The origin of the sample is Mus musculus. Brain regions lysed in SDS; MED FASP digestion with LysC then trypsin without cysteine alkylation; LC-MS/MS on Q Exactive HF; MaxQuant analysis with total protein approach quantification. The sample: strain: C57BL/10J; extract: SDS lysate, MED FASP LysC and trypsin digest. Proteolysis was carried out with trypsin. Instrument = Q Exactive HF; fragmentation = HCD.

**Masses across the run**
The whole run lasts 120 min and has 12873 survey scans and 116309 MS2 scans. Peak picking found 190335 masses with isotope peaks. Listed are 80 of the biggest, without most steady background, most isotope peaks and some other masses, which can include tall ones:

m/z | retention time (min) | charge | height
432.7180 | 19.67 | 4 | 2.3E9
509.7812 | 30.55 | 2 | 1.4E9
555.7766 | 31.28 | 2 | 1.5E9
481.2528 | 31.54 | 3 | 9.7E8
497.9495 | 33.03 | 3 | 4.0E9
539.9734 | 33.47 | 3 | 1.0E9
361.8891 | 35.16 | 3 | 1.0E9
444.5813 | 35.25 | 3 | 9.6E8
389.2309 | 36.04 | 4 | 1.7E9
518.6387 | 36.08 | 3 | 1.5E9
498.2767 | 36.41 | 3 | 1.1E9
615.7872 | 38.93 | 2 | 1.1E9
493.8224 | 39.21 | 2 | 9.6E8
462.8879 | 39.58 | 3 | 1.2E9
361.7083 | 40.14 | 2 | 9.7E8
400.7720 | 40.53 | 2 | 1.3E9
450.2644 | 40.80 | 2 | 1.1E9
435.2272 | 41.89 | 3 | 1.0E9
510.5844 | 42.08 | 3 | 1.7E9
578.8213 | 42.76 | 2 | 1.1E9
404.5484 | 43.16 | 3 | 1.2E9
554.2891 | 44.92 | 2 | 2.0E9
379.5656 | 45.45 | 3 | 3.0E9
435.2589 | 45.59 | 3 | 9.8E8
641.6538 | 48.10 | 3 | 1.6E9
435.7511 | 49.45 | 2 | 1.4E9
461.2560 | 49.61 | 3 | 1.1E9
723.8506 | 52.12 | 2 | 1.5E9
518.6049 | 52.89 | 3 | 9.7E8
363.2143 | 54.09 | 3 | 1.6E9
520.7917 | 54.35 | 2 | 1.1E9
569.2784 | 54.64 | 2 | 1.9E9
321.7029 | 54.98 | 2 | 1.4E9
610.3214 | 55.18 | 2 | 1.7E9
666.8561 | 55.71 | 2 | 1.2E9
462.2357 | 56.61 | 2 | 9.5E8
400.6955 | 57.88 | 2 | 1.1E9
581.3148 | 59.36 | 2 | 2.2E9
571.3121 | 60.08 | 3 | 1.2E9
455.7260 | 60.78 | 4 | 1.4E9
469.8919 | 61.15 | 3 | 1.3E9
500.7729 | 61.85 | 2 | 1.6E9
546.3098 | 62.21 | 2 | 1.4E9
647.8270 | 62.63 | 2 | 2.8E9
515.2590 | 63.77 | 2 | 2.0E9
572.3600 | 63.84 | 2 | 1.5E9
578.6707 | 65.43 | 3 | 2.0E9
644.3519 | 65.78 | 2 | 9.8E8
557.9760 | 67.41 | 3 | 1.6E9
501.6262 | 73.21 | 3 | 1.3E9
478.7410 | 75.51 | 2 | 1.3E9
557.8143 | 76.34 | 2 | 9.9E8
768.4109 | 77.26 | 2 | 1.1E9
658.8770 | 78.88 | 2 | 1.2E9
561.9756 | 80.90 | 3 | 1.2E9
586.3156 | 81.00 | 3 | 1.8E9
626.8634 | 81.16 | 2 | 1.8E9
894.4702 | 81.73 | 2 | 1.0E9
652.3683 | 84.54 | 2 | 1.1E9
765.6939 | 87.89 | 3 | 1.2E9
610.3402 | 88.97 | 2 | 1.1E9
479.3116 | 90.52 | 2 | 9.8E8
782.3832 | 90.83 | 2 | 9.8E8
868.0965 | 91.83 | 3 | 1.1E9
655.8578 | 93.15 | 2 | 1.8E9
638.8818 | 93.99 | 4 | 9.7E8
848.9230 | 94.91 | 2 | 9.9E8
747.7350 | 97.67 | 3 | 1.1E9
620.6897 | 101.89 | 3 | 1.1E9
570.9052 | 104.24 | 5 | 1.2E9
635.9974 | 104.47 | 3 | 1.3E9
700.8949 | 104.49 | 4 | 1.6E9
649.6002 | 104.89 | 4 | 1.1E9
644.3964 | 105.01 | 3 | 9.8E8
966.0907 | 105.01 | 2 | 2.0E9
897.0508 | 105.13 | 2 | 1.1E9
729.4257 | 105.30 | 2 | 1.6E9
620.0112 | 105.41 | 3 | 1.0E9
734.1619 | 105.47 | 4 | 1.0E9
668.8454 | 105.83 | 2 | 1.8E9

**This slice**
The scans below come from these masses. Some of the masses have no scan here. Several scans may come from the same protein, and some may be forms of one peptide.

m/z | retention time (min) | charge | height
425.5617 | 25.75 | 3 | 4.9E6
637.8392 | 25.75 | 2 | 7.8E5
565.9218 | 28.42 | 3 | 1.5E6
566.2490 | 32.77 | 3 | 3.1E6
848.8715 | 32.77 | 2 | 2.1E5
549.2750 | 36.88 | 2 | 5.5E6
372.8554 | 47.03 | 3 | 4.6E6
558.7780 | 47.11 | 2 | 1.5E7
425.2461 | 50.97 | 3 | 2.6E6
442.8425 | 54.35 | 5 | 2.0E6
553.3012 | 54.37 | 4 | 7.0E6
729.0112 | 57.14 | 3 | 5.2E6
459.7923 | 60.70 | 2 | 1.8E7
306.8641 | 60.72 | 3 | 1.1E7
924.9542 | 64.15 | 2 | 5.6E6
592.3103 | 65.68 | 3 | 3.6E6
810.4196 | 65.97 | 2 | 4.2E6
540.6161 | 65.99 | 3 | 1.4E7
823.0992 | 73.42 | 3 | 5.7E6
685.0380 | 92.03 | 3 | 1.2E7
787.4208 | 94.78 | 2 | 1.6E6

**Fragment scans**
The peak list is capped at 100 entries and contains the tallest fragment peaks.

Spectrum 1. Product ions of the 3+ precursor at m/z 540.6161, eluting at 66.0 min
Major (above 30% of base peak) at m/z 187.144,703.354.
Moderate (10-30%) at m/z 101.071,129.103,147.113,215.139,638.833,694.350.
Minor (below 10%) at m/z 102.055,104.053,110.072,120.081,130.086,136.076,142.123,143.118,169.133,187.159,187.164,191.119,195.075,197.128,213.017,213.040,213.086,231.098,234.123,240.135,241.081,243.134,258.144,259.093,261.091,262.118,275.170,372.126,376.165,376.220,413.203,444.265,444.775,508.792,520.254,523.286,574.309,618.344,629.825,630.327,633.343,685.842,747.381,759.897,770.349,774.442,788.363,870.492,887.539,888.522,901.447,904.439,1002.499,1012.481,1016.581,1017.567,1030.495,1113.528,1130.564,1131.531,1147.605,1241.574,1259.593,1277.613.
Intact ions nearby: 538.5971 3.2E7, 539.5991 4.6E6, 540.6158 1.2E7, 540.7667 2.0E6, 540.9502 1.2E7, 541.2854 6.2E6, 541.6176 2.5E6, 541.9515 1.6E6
Identified fragments: 147.113 (y1); 275.170 (y2); 376.220 (y3); 618.344 (y5); 774.442 (y6); 887.539 (y7); 444.265 (y7(2+)); 1016.581 (y8); 508.792 (y8(2+)); 1147.605 (y9); 574.309 (y9(2+)); 638.833 (y10(2+)); 703.354 (y11(2+)); 759.897 (y12(2+)); 215.139 (b2); 1002.499 (b8); 129.103 (y1-18); 130.086 (y1-17); 258.144 (y2-17); 870.492 (y7-17); 629.825 (y10-18(2+)); 630.327 (y10-17(2+)); 694.350 (y11-18(2+)); 197.128 (b2-18); 187.144 (a2); 213.086 (internal ET-18); 231.098 (internal ET); 241.081 (internal EE-18); 243.134 (internal LE); 259.093 (internal EE); 261.091 (internal EM); 101.071 (immonium Q); 102.055 (immonium E); 104.053 (immonium M)
Possible peptides:
  TLEEMELRIETQK, confident, 99%
From: ELKS/Rab6-interacting/CAST family member 1 (Erc1, Q99MI1) (or a close relative)

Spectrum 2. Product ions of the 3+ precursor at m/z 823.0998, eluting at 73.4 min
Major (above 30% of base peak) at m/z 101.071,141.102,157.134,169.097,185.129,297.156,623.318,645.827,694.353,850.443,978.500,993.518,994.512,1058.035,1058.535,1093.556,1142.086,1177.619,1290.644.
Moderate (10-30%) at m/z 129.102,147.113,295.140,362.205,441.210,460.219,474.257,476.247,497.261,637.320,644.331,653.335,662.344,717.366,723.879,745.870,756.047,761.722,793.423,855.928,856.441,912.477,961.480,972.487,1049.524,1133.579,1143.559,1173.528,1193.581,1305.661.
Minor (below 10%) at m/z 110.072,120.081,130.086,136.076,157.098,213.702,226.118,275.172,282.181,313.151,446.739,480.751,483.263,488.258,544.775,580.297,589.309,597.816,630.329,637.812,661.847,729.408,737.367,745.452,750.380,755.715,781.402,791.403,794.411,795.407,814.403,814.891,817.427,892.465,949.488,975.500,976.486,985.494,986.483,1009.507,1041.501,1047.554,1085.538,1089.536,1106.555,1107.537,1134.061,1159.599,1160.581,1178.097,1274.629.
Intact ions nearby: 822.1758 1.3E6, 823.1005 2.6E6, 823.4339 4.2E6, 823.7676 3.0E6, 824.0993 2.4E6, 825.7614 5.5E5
Identified fragments: 147.113 (y1); 275.172 (y3); 362.205 (y4); 476.247 (y5); 623.318 (y6); 694.353 (y7); 793.423 (y8); 850.443 (y9); 978.500 (y10); 1106.555 (y11); 1193.581 (y12); 1290.644 (y13); 645.827 (y13(2+)); 855.928 (y16(2+)); 912.477 (y17(2+)); 1058.035 (y19(2+)); 1093.556 (y20(2+)); 1142.086 (y21(2+)); 761.722 (y21(3+)); 185.129 (b2); 282.181 (b3); 129.102 (y1-18); 130.086 (y1-17); 961.480 (y10-17); 480.751 (y10-18(2+)); 1089.536 (y11-17); 544.775 (y11-18(2+)); 637.320 (y13-17(2+)); 985.494 (y18-17(2+)); 1049.524 (y19-17(2+)); 1133.579 (y21-17(2+)); 157.134 (a2); 817.427 (prec-17(3+)); 141.102 (internal AP-28); 157.098 (internal GV); 169.097 (internal AP); 295.140 (internal PSQ-18); 297.156 (internal PAQ); 313.151 (internal PSQ); 441.210 (internal PSQQ); 460.219 (internal PAQY); 729.408 (internal PAQYIR); 101.071 (immonium Q); 120.081 (immonium F); 136.076 (immonium Y); 1058.535 (y19(2+) 13C)
Possible peptides:
  LAPAQYIRYTPSQQGVAFNSGAK, confident, 99%
From: SNW domain-containing protein 1 (Snw1, Q9CSN1)

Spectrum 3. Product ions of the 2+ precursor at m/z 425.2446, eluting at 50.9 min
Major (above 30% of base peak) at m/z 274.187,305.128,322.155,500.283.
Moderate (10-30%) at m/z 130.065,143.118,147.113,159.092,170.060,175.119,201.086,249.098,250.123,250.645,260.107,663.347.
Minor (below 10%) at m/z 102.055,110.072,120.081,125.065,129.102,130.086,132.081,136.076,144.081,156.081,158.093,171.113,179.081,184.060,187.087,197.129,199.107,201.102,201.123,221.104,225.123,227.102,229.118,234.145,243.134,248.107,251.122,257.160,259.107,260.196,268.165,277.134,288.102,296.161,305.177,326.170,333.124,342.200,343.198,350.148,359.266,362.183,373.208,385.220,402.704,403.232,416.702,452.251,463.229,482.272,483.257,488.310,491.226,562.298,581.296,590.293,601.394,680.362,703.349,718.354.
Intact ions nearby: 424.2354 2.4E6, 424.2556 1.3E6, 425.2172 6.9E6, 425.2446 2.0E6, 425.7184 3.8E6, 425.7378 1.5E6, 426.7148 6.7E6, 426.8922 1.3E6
Identified fragments: 147.113 (y1); 260.196 (y2); 359.266 (y3); 488.310 (y4); 601.394 (y5); 249.098 (b2); 362.183 (b3); 491.226 (b4); 590.293 (b5); 129.102 (y1-18); 130.086 (y1-17); 221.104 (a2); 463.229 (a4); 562.298 (a5); 102.055 (immonium E); 110.072 (immonium H)
Possible peptides:
  [Gln->pyro-Glu]-QHIEVLK, probable, 90%
From: ELKS/Rab6-interacting/CAST family member 1 (Erc1, Q99MI1) (or a close relative)

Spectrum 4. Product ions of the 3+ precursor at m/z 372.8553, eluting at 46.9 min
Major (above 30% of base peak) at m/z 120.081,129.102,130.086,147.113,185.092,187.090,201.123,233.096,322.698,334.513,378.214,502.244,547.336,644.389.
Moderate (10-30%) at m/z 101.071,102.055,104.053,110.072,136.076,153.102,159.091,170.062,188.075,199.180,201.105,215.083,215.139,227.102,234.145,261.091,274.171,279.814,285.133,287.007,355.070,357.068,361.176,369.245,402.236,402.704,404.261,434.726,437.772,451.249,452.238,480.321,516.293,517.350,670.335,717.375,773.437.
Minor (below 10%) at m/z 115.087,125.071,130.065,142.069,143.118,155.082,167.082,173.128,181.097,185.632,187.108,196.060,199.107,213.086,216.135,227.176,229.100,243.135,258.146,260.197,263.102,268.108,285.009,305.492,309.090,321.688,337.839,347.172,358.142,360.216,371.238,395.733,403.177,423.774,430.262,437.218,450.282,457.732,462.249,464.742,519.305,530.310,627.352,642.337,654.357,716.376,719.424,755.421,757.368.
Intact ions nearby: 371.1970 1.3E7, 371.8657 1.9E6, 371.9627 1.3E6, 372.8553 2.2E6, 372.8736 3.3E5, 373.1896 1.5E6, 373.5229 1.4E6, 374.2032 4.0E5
Identified fragments: 147.113 (y1); 450.282 (y3); 547.336 (y4); 274.171 (y4(2+)); 644.389 (y5); 322.698 (y5(2+)); 773.437 (y6); 334.513 (y8(3+)); 213.086 (b2); 129.102 (y1-18); 130.086 (y1-17); 530.310 (y4-17); 755.421 (y6-18); 378.214 (y6-18(2+)); 185.092 (a2); 358.142 (internal PME); 102.055 (immonium E); 104.053 (immonium M); 120.081 (immonium F)
Possible peptides:
  DPMEPPRFK, confident, 99%
From: a variant or close relative of SNW domain-containing protein 1 (Snw1, Q9CSN1)

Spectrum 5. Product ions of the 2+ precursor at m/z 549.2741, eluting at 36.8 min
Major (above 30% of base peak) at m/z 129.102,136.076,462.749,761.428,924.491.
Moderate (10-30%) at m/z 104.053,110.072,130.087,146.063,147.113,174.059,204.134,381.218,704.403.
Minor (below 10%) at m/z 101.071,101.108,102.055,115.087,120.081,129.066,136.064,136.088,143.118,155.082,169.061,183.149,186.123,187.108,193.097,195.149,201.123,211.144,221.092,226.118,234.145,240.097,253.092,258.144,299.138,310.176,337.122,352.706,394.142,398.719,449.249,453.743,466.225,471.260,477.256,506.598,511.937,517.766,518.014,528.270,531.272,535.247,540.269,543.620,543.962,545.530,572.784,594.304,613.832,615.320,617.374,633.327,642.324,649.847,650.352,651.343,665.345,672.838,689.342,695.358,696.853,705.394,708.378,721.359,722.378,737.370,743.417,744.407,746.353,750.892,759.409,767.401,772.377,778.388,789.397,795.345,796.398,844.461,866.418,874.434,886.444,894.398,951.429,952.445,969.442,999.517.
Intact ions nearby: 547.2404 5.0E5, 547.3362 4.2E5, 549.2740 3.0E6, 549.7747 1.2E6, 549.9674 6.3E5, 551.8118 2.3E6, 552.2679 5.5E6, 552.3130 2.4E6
Identified fragments: 147.113 (y1); 204.134 (y2); 617.374 (y6); 704.403 (y7); 352.706 (y7(2+)); 761.428 (y8); 381.218 (y8(2+)); 924.491 (y9); 462.749 (y9(2+)); 174.059 (b1); 337.122 (b2); 394.142 (b3); 795.345 (b7); 951.429 (b9); 129.102 (y1-18); 130.087 (y1-17); 186.123 (y2-18); 187.108 (y2-17); 743.417 (y8-18); 744.407 (y8-17); 453.743 (y9-18(2+)); 146.063 (a1); 540.269 (prec-18(2+)); 193.097 (internal YG-28); 221.092 (internal YG); 101.108 (immonium K); 104.053 (immonium M); 136.076 (immonium Y)
Possible peptides:
  [Acetyl]-MYGSARSVGK, confident, 99%
From: ELKS/Rab6-interacting/CAST family member 1 (Erc1, Q99MI1)

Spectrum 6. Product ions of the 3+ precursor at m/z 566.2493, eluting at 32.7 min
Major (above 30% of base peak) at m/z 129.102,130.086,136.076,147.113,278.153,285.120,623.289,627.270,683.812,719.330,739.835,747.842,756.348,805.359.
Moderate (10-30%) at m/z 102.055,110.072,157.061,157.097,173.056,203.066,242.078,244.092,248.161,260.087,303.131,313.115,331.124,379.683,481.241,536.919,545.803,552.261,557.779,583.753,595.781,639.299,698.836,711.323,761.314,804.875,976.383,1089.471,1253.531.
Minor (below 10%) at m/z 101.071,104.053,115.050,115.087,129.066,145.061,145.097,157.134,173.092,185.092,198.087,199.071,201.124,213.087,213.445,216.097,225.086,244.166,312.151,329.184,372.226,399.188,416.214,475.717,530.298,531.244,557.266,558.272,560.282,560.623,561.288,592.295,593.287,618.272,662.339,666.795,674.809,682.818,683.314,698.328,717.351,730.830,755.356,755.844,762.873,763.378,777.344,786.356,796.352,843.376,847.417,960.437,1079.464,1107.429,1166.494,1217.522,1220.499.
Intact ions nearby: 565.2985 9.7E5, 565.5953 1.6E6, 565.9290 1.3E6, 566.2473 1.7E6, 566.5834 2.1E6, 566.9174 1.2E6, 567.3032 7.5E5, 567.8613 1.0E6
Identified fragments: 147.113 (y1); 278.153 (y2); 475.717 (y7(2+)); 1079.464 (y8); 1166.494 (y9); 583.753 (y9(2+)); 1253.531 (y10); 627.270 (y10(2+)); 683.812 (y11(2+)); 719.330 (y12(2+)); 747.842 (y13(2+)); 805.359 (y14(2+)); 203.066 (b2); 260.087 (b3); 331.124 (b4); 531.244 (b6); 618.272 (b7); 129.102 (y1-18); 130.086 (y1-17); 674.809 (y11-18(2+)); 796.352 (y14-18(2+)); 242.078 (b3-18); 313.115 (b4-18); 303.131 (a4); 244.092 (internal N[Deamidated]GA); 329.184 (internal GALS); 102.055 (immonium E); 104.053 (immonium M)
Possible peptides:
  SN[Deamidated]GALSSEEREEEMK, confident, 99%
From: ELKS/Rab6-interacting/CAST family member 1 (Erc1, Q99MI1)

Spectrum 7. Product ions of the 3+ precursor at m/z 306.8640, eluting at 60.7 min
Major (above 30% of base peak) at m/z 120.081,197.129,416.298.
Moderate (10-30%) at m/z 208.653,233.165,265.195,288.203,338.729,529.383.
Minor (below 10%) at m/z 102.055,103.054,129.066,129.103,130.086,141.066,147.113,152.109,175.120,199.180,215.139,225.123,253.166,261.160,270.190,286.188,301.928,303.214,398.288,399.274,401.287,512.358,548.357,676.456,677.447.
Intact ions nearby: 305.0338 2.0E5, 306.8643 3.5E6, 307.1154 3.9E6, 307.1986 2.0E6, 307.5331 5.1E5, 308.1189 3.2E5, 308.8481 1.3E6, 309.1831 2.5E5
Identified fragments: 147.113 (y1); 303.214 (y2); 152.109 (y2(2+)); 416.298 (y3); 208.653 (y3(2+)); 529.383 (y4); 265.195 (y4(2+)); 676.456 (y5); 338.729 (y5(2+)); 129.103 (y1-18); 130.086 (y1-17); 286.188 (y2-17); 398.288 (y3-18); 399.274 (y3-17); 512.358 (y4-17); 225.123 (b2-18); 102.055 (a1); 215.139 (a2); 233.165 (internal LF-28); 261.160 (internal LF); 270.190 (internal LR); 120.081 (immonium F)
Possible peptides:
  ELFLLRK, confident, 99%
From: ELKS/Rab6-interacting/CAST family member 1 (Erc1, Q99MI1) (or a close relative)

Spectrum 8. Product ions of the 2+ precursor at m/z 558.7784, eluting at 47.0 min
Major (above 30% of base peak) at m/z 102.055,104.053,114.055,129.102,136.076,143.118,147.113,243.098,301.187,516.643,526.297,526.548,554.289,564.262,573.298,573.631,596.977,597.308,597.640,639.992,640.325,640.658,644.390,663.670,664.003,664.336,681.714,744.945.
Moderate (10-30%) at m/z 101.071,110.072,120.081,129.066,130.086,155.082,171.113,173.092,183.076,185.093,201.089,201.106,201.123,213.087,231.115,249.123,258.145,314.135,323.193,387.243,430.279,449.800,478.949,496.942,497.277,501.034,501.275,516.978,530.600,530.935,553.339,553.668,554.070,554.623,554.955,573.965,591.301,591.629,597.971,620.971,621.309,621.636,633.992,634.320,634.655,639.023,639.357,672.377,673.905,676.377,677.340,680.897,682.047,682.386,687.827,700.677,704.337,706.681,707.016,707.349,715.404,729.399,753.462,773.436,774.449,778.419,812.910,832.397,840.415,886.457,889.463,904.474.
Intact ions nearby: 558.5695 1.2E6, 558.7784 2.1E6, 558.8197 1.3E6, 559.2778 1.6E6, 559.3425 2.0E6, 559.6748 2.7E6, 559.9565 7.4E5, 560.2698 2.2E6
Same neutral mass as scan 4, at another charge and at about the same time. Recurring here: that scan's b2, y1, y5 and y6.
Identified fragments: 147.113 (y1); 644.390 (y5); 773.436 (y6); 904.474 (y7); 501.275 (y8(2+)); 213.087 (b2); 129.102 (y1-18); 130.086 (y1-17); 886.457 (y7-18); 185.093 (a2); 102.055 (immonium E); 104.053 (immonium M); 120.081 (immonium F)
Possible peptides:
  DPMEPPRFK, probable, 90%
From: a variant or close relative of SNW domain-containing protein 1 (Snw1, Q9CSN1)

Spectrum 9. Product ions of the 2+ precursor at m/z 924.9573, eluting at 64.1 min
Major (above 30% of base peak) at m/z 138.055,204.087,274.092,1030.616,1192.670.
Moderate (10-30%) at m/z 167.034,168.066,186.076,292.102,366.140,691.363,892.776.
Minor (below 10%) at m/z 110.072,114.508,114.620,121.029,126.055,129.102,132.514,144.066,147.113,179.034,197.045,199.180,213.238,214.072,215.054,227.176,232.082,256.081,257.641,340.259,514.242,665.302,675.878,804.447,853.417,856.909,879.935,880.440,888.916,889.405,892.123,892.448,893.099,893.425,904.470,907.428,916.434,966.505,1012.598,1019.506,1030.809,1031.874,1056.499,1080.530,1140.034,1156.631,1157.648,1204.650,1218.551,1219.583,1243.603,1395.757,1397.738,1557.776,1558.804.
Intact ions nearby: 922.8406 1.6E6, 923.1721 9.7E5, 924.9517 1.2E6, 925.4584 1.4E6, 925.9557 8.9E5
Identified fragments: none
Possible peptides: no peptide assigned

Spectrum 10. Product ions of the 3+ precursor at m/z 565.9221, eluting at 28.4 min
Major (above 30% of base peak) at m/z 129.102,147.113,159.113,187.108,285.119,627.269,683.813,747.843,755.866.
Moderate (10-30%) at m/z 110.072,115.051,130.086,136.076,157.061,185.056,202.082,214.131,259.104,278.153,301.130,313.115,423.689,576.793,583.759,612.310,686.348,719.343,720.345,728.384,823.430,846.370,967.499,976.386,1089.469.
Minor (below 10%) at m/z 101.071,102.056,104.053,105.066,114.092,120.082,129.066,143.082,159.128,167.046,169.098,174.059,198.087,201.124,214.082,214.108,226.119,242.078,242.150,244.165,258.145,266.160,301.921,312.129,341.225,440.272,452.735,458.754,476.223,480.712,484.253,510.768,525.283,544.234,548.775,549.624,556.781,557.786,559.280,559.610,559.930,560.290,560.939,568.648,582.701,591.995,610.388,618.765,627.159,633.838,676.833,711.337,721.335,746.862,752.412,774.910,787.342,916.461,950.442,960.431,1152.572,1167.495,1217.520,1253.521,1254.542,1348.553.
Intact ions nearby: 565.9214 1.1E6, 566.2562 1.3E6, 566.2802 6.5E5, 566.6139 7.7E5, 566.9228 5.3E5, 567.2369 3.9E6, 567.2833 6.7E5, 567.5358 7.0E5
Against scan 6, this peptide measures about 0.98 Da lighter. Recurring here: scan 6's y1, y2, y9(2+), y10, y10(2+), y11(2+), y12(2+) and y13(2+). Moved by the same mass: scan 6's b2 to 202.082, b3 to 259.104.
Identified fragments: 147.113 (y1); 278.153 (y2); 950.442 (y7); 583.759 (y9(2+)); 1253.521 (y10); 627.269 (y10(2+)); 683.813 (y11(2+)); 719.343 (y12(2+)); 747.843 (y13(2+)); 202.082 (b2); 259.104 (b3); 129.102 (y1-18); 130.086 (y1-17); 618.765 (y10-17(2+)); 185.056 (b2-17); 242.078 (b3-17); 312.129 (b4-18); 313.115 (b4-17); 242.150 (internal GAL); 544.234 (internal EERE); 102.056 (immonium E); 104.053 (immonium M)
Possible peptides:
  SNGALSSEEREEEMK, confident, 99%
From: ELKS/Rab6-interacting/CAST family member 1 (Erc1, Q99MI1)

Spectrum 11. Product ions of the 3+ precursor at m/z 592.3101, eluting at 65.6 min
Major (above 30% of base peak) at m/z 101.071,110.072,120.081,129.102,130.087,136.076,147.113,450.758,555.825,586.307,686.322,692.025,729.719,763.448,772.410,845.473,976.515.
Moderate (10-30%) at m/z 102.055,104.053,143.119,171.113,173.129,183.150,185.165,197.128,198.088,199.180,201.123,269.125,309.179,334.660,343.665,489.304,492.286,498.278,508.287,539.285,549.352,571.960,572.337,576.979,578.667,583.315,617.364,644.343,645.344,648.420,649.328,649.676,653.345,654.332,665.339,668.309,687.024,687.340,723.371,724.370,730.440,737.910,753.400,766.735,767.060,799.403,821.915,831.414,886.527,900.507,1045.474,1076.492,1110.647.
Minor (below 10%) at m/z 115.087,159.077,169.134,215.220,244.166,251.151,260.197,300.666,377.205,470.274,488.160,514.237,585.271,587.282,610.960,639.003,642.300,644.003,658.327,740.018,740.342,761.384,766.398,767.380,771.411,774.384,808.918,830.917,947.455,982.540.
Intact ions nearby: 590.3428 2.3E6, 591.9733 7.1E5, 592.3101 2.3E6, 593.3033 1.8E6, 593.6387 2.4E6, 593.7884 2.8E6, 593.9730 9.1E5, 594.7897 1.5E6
Identified fragments: 147.113 (y1); 260.197 (y2); 489.304 (y4); 617.364 (y5); 730.440 (y6); 845.473 (y7); 976.515 (y8); 585.271 (b5); 686.322 (b6); 343.665 (b6(2+)); 799.403 (b7); 1045.474 (b9); 129.102 (y1-18); 130.087 (y1-17); 668.309 (b6-18); 334.660 (b6-18(2+)); 514.237 (b9-18(2+)); 101.071 (a1); 658.327 (a6); 771.411 (a7); 586.307 (prec-18(3+)); 104.053 (immonium M)
Possible peptides:
  QARDNTIMDLQTQLK, confident, 98%
From: ELKS/Rab6-interacting/CAST family member 1 (Erc1, Q99MI1)

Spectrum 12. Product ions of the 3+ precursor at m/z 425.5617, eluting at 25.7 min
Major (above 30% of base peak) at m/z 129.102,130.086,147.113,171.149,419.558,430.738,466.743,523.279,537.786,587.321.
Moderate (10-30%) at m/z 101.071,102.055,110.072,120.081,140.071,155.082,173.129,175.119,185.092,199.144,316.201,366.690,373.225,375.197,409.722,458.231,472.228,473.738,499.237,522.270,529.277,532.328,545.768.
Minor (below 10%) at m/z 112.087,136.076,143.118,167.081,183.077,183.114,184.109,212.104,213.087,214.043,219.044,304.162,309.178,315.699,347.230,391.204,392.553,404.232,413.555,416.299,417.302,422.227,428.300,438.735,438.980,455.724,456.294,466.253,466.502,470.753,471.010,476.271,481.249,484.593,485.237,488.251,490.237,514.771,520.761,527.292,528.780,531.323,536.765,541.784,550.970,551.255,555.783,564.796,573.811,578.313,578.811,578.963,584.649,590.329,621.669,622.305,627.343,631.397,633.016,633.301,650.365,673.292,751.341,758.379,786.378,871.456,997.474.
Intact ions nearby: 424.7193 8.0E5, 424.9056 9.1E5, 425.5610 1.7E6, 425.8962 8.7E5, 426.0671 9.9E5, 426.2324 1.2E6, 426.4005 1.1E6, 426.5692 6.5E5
Identified fragments: 147.113 (y1); 347.230 (y3); 476.271 (y4); 409.722 (y7(2+)); 466.743 (y8(2+)); 523.279 (y9(2+)); 573.811 (y10(2+)); 129.102 (y1-18); 130.086 (y1-17); 458.231 (y8-17(2+)); 514.771 (y9-17(2+)); 212.104 (b2-18); 213.087 (b2-17); 391.204 (b7-18(2+)); 455.724 (b8-18(2+)); 997.474 (b9-18); 499.237 (b9-18(2+)); 555.783 (b10-18(2+)); 101.071 (a1); 419.558 (prec-18(3+)); 102.055 (immonium E); 112.087 (immonium R-17)
Possible peptides:
  QTLNARDESIK, confident, 99%
From: ELKS/Rab6-interacting/CAST family member 1 (Erc1, Q99MI1) (or a close relative)

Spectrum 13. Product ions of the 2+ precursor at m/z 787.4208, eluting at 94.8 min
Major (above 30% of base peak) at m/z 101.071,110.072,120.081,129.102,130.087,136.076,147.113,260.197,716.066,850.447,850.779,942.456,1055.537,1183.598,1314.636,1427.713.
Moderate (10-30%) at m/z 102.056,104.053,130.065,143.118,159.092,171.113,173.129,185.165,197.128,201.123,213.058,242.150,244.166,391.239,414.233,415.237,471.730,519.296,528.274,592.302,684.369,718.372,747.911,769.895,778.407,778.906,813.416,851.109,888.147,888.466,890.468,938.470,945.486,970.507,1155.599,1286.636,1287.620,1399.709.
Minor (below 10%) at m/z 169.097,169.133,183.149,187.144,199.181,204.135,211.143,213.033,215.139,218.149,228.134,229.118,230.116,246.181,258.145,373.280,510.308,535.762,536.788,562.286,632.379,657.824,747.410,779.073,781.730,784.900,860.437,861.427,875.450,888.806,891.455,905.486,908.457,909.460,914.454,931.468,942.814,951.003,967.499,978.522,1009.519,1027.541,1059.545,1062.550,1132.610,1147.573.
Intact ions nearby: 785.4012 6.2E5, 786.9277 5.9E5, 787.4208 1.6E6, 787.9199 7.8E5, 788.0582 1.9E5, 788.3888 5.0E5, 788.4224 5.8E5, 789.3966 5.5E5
Identified fragments: 147.113 (y1); 260.197 (y2); 391.239 (y3); 519.296 (y4); 632.379 (y5); 890.468 (y7); 171.113 (b2); 684.369 (b6); 813.416 (b7); 942.456 (b8); 471.730 (b8(2+)); 1055.537 (b9); 528.274 (b9(2+)); 1183.598 (b10); 592.302 (b10(2+)); 1314.636 (b11); 657.824 (b11(2+)); 1427.713 (b12); 129.102 (y1-18); 130.087 (y1-17); 143.118 (a2); 914.454 (a8); 1027.541 (a9); 1155.599 (a10); 1286.636 (a11); 778.407 (prec-18(2+)); 778.906 (prec-17(2+)); 201.123 (internal DL-28); 229.118 (internal DL); 242.150 (internal IQ); 101.071 (immonium Q); 102.056 (immonium E); 104.053 (immonium M)
Possible peptides:
  GLRDLEEEIQMLK, confident, 99%
From: ELKS/Rab6-interacting/CAST family member 1 (Erc1, Q99MI1)

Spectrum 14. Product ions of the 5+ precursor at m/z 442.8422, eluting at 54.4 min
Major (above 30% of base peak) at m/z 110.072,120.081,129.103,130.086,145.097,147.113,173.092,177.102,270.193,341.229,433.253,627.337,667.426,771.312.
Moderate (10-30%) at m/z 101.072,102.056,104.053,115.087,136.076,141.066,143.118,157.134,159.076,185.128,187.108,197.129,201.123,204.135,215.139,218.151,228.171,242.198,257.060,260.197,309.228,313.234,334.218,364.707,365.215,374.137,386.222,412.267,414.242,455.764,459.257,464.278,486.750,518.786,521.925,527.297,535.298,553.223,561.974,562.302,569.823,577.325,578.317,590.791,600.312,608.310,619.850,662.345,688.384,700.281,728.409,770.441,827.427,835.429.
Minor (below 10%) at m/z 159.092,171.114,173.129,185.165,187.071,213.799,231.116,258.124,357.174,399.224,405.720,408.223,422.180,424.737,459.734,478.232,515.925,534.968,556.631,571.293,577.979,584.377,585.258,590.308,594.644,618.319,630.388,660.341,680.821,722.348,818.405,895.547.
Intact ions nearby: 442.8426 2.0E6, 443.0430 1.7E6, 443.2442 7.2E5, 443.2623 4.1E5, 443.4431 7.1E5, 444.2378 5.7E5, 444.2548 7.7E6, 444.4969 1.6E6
Identified fragments: 147.113 (y1); 218.151 (y2); 365.215 (y3); 608.310 (y5); 722.348 (y6); 835.429 (y7); 486.750 (y8(2+)); 561.974 (y15(3+)); 600.312 (y16(3+)); 270.193 (b2); 341.229 (b3); 412.267 (b4); 527.297 (b5); 399.224 (b8(2+)); 455.764 (b9(2+)); 619.850 (b12(2+)); 688.384 (b13(2+)); 459.257 (b13(3+)); 534.968 (b15(3+)); 577.979 (b16(3+)); 129.103 (y1-18); 130.086 (y1-17); 201.123 (y2-17); 818.405 (y7-17); 478.232 (y8-17(2+)); 242.198 (a2); 313.234 (a3); 357.174 (internal INE); 101.072 (immonium Q); 102.056 (immonium E); 110.072 (immonium H); 120.081 (immonium F); 535.298 (b15(3+) 13C)
Possible peptides:
  RLAADGRGLQTVHINENFAK, confident, 99%
From: SNW domain-containing protein 1 (Snw1, Q9CSN1)

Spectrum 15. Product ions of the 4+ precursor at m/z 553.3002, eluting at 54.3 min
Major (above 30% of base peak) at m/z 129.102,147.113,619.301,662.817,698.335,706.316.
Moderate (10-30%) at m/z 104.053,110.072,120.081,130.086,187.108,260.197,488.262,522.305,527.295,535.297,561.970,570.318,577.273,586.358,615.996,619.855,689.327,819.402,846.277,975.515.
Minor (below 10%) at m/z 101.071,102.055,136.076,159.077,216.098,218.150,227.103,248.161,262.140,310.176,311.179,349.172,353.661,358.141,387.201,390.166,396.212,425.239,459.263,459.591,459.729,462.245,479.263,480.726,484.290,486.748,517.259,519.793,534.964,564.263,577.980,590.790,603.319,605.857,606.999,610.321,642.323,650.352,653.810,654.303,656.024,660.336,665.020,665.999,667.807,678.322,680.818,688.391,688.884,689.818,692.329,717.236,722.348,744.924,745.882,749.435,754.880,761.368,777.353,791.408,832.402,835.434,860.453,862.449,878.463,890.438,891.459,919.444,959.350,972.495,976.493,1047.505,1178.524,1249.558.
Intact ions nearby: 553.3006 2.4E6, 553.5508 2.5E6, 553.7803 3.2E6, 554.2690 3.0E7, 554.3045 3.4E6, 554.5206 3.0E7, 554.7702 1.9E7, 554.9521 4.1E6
The same neutral mass as scan 14, in a different charge state and at about the same time. Recurring here: that scan's b15(3+), b16(3+), y1, y2, y6, y7, y8(2+) and y15(3+).
Identified fragments: 147.113 (y1); 218.150 (y2); 479.263 (y4); 722.348 (y6); 835.434 (y7); 972.495 (y8); 486.748 (y8(2+)); 561.970 (y15(3+)); 527.295 (b5); 519.793 (b10(2+)); 570.318 (b11(2+)); 619.855 (b12(2+)); 459.263 (b13(3+)); 744.924 (b14(2+)); 534.964 (b15(3+)); 577.980 (b16(3+)); 615.996 (b17(3+)); 665.020 (b18(3+)); 129.102 (y1-18); 130.086 (y1-17); 642.323 (y11-17(2+)); 891.459 (y16-17(2+)); 101.071 (immonium Q); 102.055 (immonium E); 110.072 (immonium H); 120.081 (immonium F)
Possible peptides:
  RLAADGRGLQTVHINENFAK, confident, 99%
From: SNW domain-containing protein 1 (Snw1, Q9CSN1)
Probable second peptide in the scan: GRTFDEIASGFRQGGASQSDK, 4+, precursor 554.27. Ions: 262.140 (y2); 349.172 (y3); 462.245 (b4); 564.263 (y5); 577.273 (b5); 706.316 (b6); 819.402 (b7); 890.438 (b8)

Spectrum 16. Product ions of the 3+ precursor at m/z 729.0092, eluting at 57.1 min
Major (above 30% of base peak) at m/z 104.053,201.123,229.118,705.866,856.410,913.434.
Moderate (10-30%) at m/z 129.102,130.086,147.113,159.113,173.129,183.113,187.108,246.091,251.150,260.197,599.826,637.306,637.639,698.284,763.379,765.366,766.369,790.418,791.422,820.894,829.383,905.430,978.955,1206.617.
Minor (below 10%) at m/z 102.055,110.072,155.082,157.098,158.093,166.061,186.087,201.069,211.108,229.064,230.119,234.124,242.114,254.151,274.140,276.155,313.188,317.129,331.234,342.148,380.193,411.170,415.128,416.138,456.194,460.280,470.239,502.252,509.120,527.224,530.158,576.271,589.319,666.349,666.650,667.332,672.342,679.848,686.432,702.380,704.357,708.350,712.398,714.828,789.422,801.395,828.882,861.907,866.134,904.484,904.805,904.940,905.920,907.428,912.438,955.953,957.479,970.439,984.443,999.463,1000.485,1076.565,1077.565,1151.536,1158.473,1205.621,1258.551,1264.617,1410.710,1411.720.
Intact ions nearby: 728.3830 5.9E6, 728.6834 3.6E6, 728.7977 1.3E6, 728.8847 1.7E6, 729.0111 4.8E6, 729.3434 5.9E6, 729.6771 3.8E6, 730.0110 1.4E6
Identified fragments: 147.113 (y1); 260.197 (y2); 331.234 (y3); 460.280 (y4); 589.319 (y5); 801.395 (y7); 599.826 (y10(2+)); 1410.710 (y12); 705.866 (y12(2+)); 763.379 (y13(2+)); 820.894 (y14(2+)); 856.410 (y15(2+)); 913.434 (y16(2+)); 978.955 (y17(2+)); 229.118 (b2); 129.102 (y1-18); 130.086 (y1-17); 970.439 (y17-17(2+)); 211.108 (b2-18); 342.148 (b3-18); 456.194 (b4-18); 527.224 (b5-18); 102.055 (a1); 201.123 (a2); 158.093 (internal NA-28); 186.087 (internal NA); 246.091 (internal MN); 317.129 (internal MNA); 416.138 (internal NADD); 104.053 (immonium M); 230.119 (b2 13C); 1411.720 (y12 13C)
Possible peptides:
  EVMNADDPDLQRPDEEAIK, confident, 99%
From: SNW domain-containing protein 1 (Snw1, Q9CSN1)

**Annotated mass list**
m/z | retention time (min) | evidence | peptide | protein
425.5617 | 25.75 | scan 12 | QTLNARDESIK | Erc1 (or a close relative)
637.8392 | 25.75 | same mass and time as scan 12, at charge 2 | QTLNARDESIK | Erc1 (or a close relative)
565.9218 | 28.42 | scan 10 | SNGALSSEEREEEMK | Erc1
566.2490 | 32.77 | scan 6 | SN[Deamidated]GALSSEEREEEMK | Erc1
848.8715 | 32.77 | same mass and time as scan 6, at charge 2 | SN[Deamidated]GALSSEEREEEMK | Erc1
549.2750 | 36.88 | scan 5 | [Acetyl]-MYGSARSVGK | Erc1
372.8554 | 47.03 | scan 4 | DPMEPPRFK | a variant or close relative of Snw1
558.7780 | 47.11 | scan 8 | DPMEPPRFK | a variant or close relative of Snw1
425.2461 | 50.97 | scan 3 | [Gln->pyro-Glu]-QHIEVLK | Erc1 (or a close relative)
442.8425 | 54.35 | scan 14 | RLAADGRGLQTVHINENFAK | Snw1
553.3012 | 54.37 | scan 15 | RLAADGRGLQTVHINENFAK | Snw1
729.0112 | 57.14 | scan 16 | EVMNADDPDLQRPDEEAIK | Snw1
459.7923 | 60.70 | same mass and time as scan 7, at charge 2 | ELFLLRK | Erc1 (or a close relative)
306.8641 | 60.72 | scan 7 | ELFLLRK | Erc1 (or a close relative)
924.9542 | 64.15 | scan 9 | unassigned | -
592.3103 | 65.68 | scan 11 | QARDNTIMDLQTQLK | Erc1
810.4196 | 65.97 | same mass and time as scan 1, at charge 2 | TLEEMELRIETQK | Erc1 (or a close relative)
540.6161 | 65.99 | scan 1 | TLEEMELRIETQK | Erc1 (or a close relative)
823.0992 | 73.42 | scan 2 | LAPAQYIRYTPSQQGVAFNSGAK | Snw1
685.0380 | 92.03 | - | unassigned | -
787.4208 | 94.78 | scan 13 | GLRDLEEEIQMLK | Erc1

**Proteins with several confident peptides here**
- Scans 1, 3, 5, 6, 7, 10, 11, 12 and 13: 8 peptides of ELKS/Rab6-interacting/CAST family member 1 (Erc1, Q99MI1). These scans cover residues 1-10, 145-159, 280-310, 397-424 and 501-507 of its 1120 residues. 4 of the peptides could also come from a close relative.
- Scans 2, 4, 8, 14, 15 and 16: 4 peptides of SNW domain-containing protein 1 (Snw1, Q9CSN1) or of its close relatives.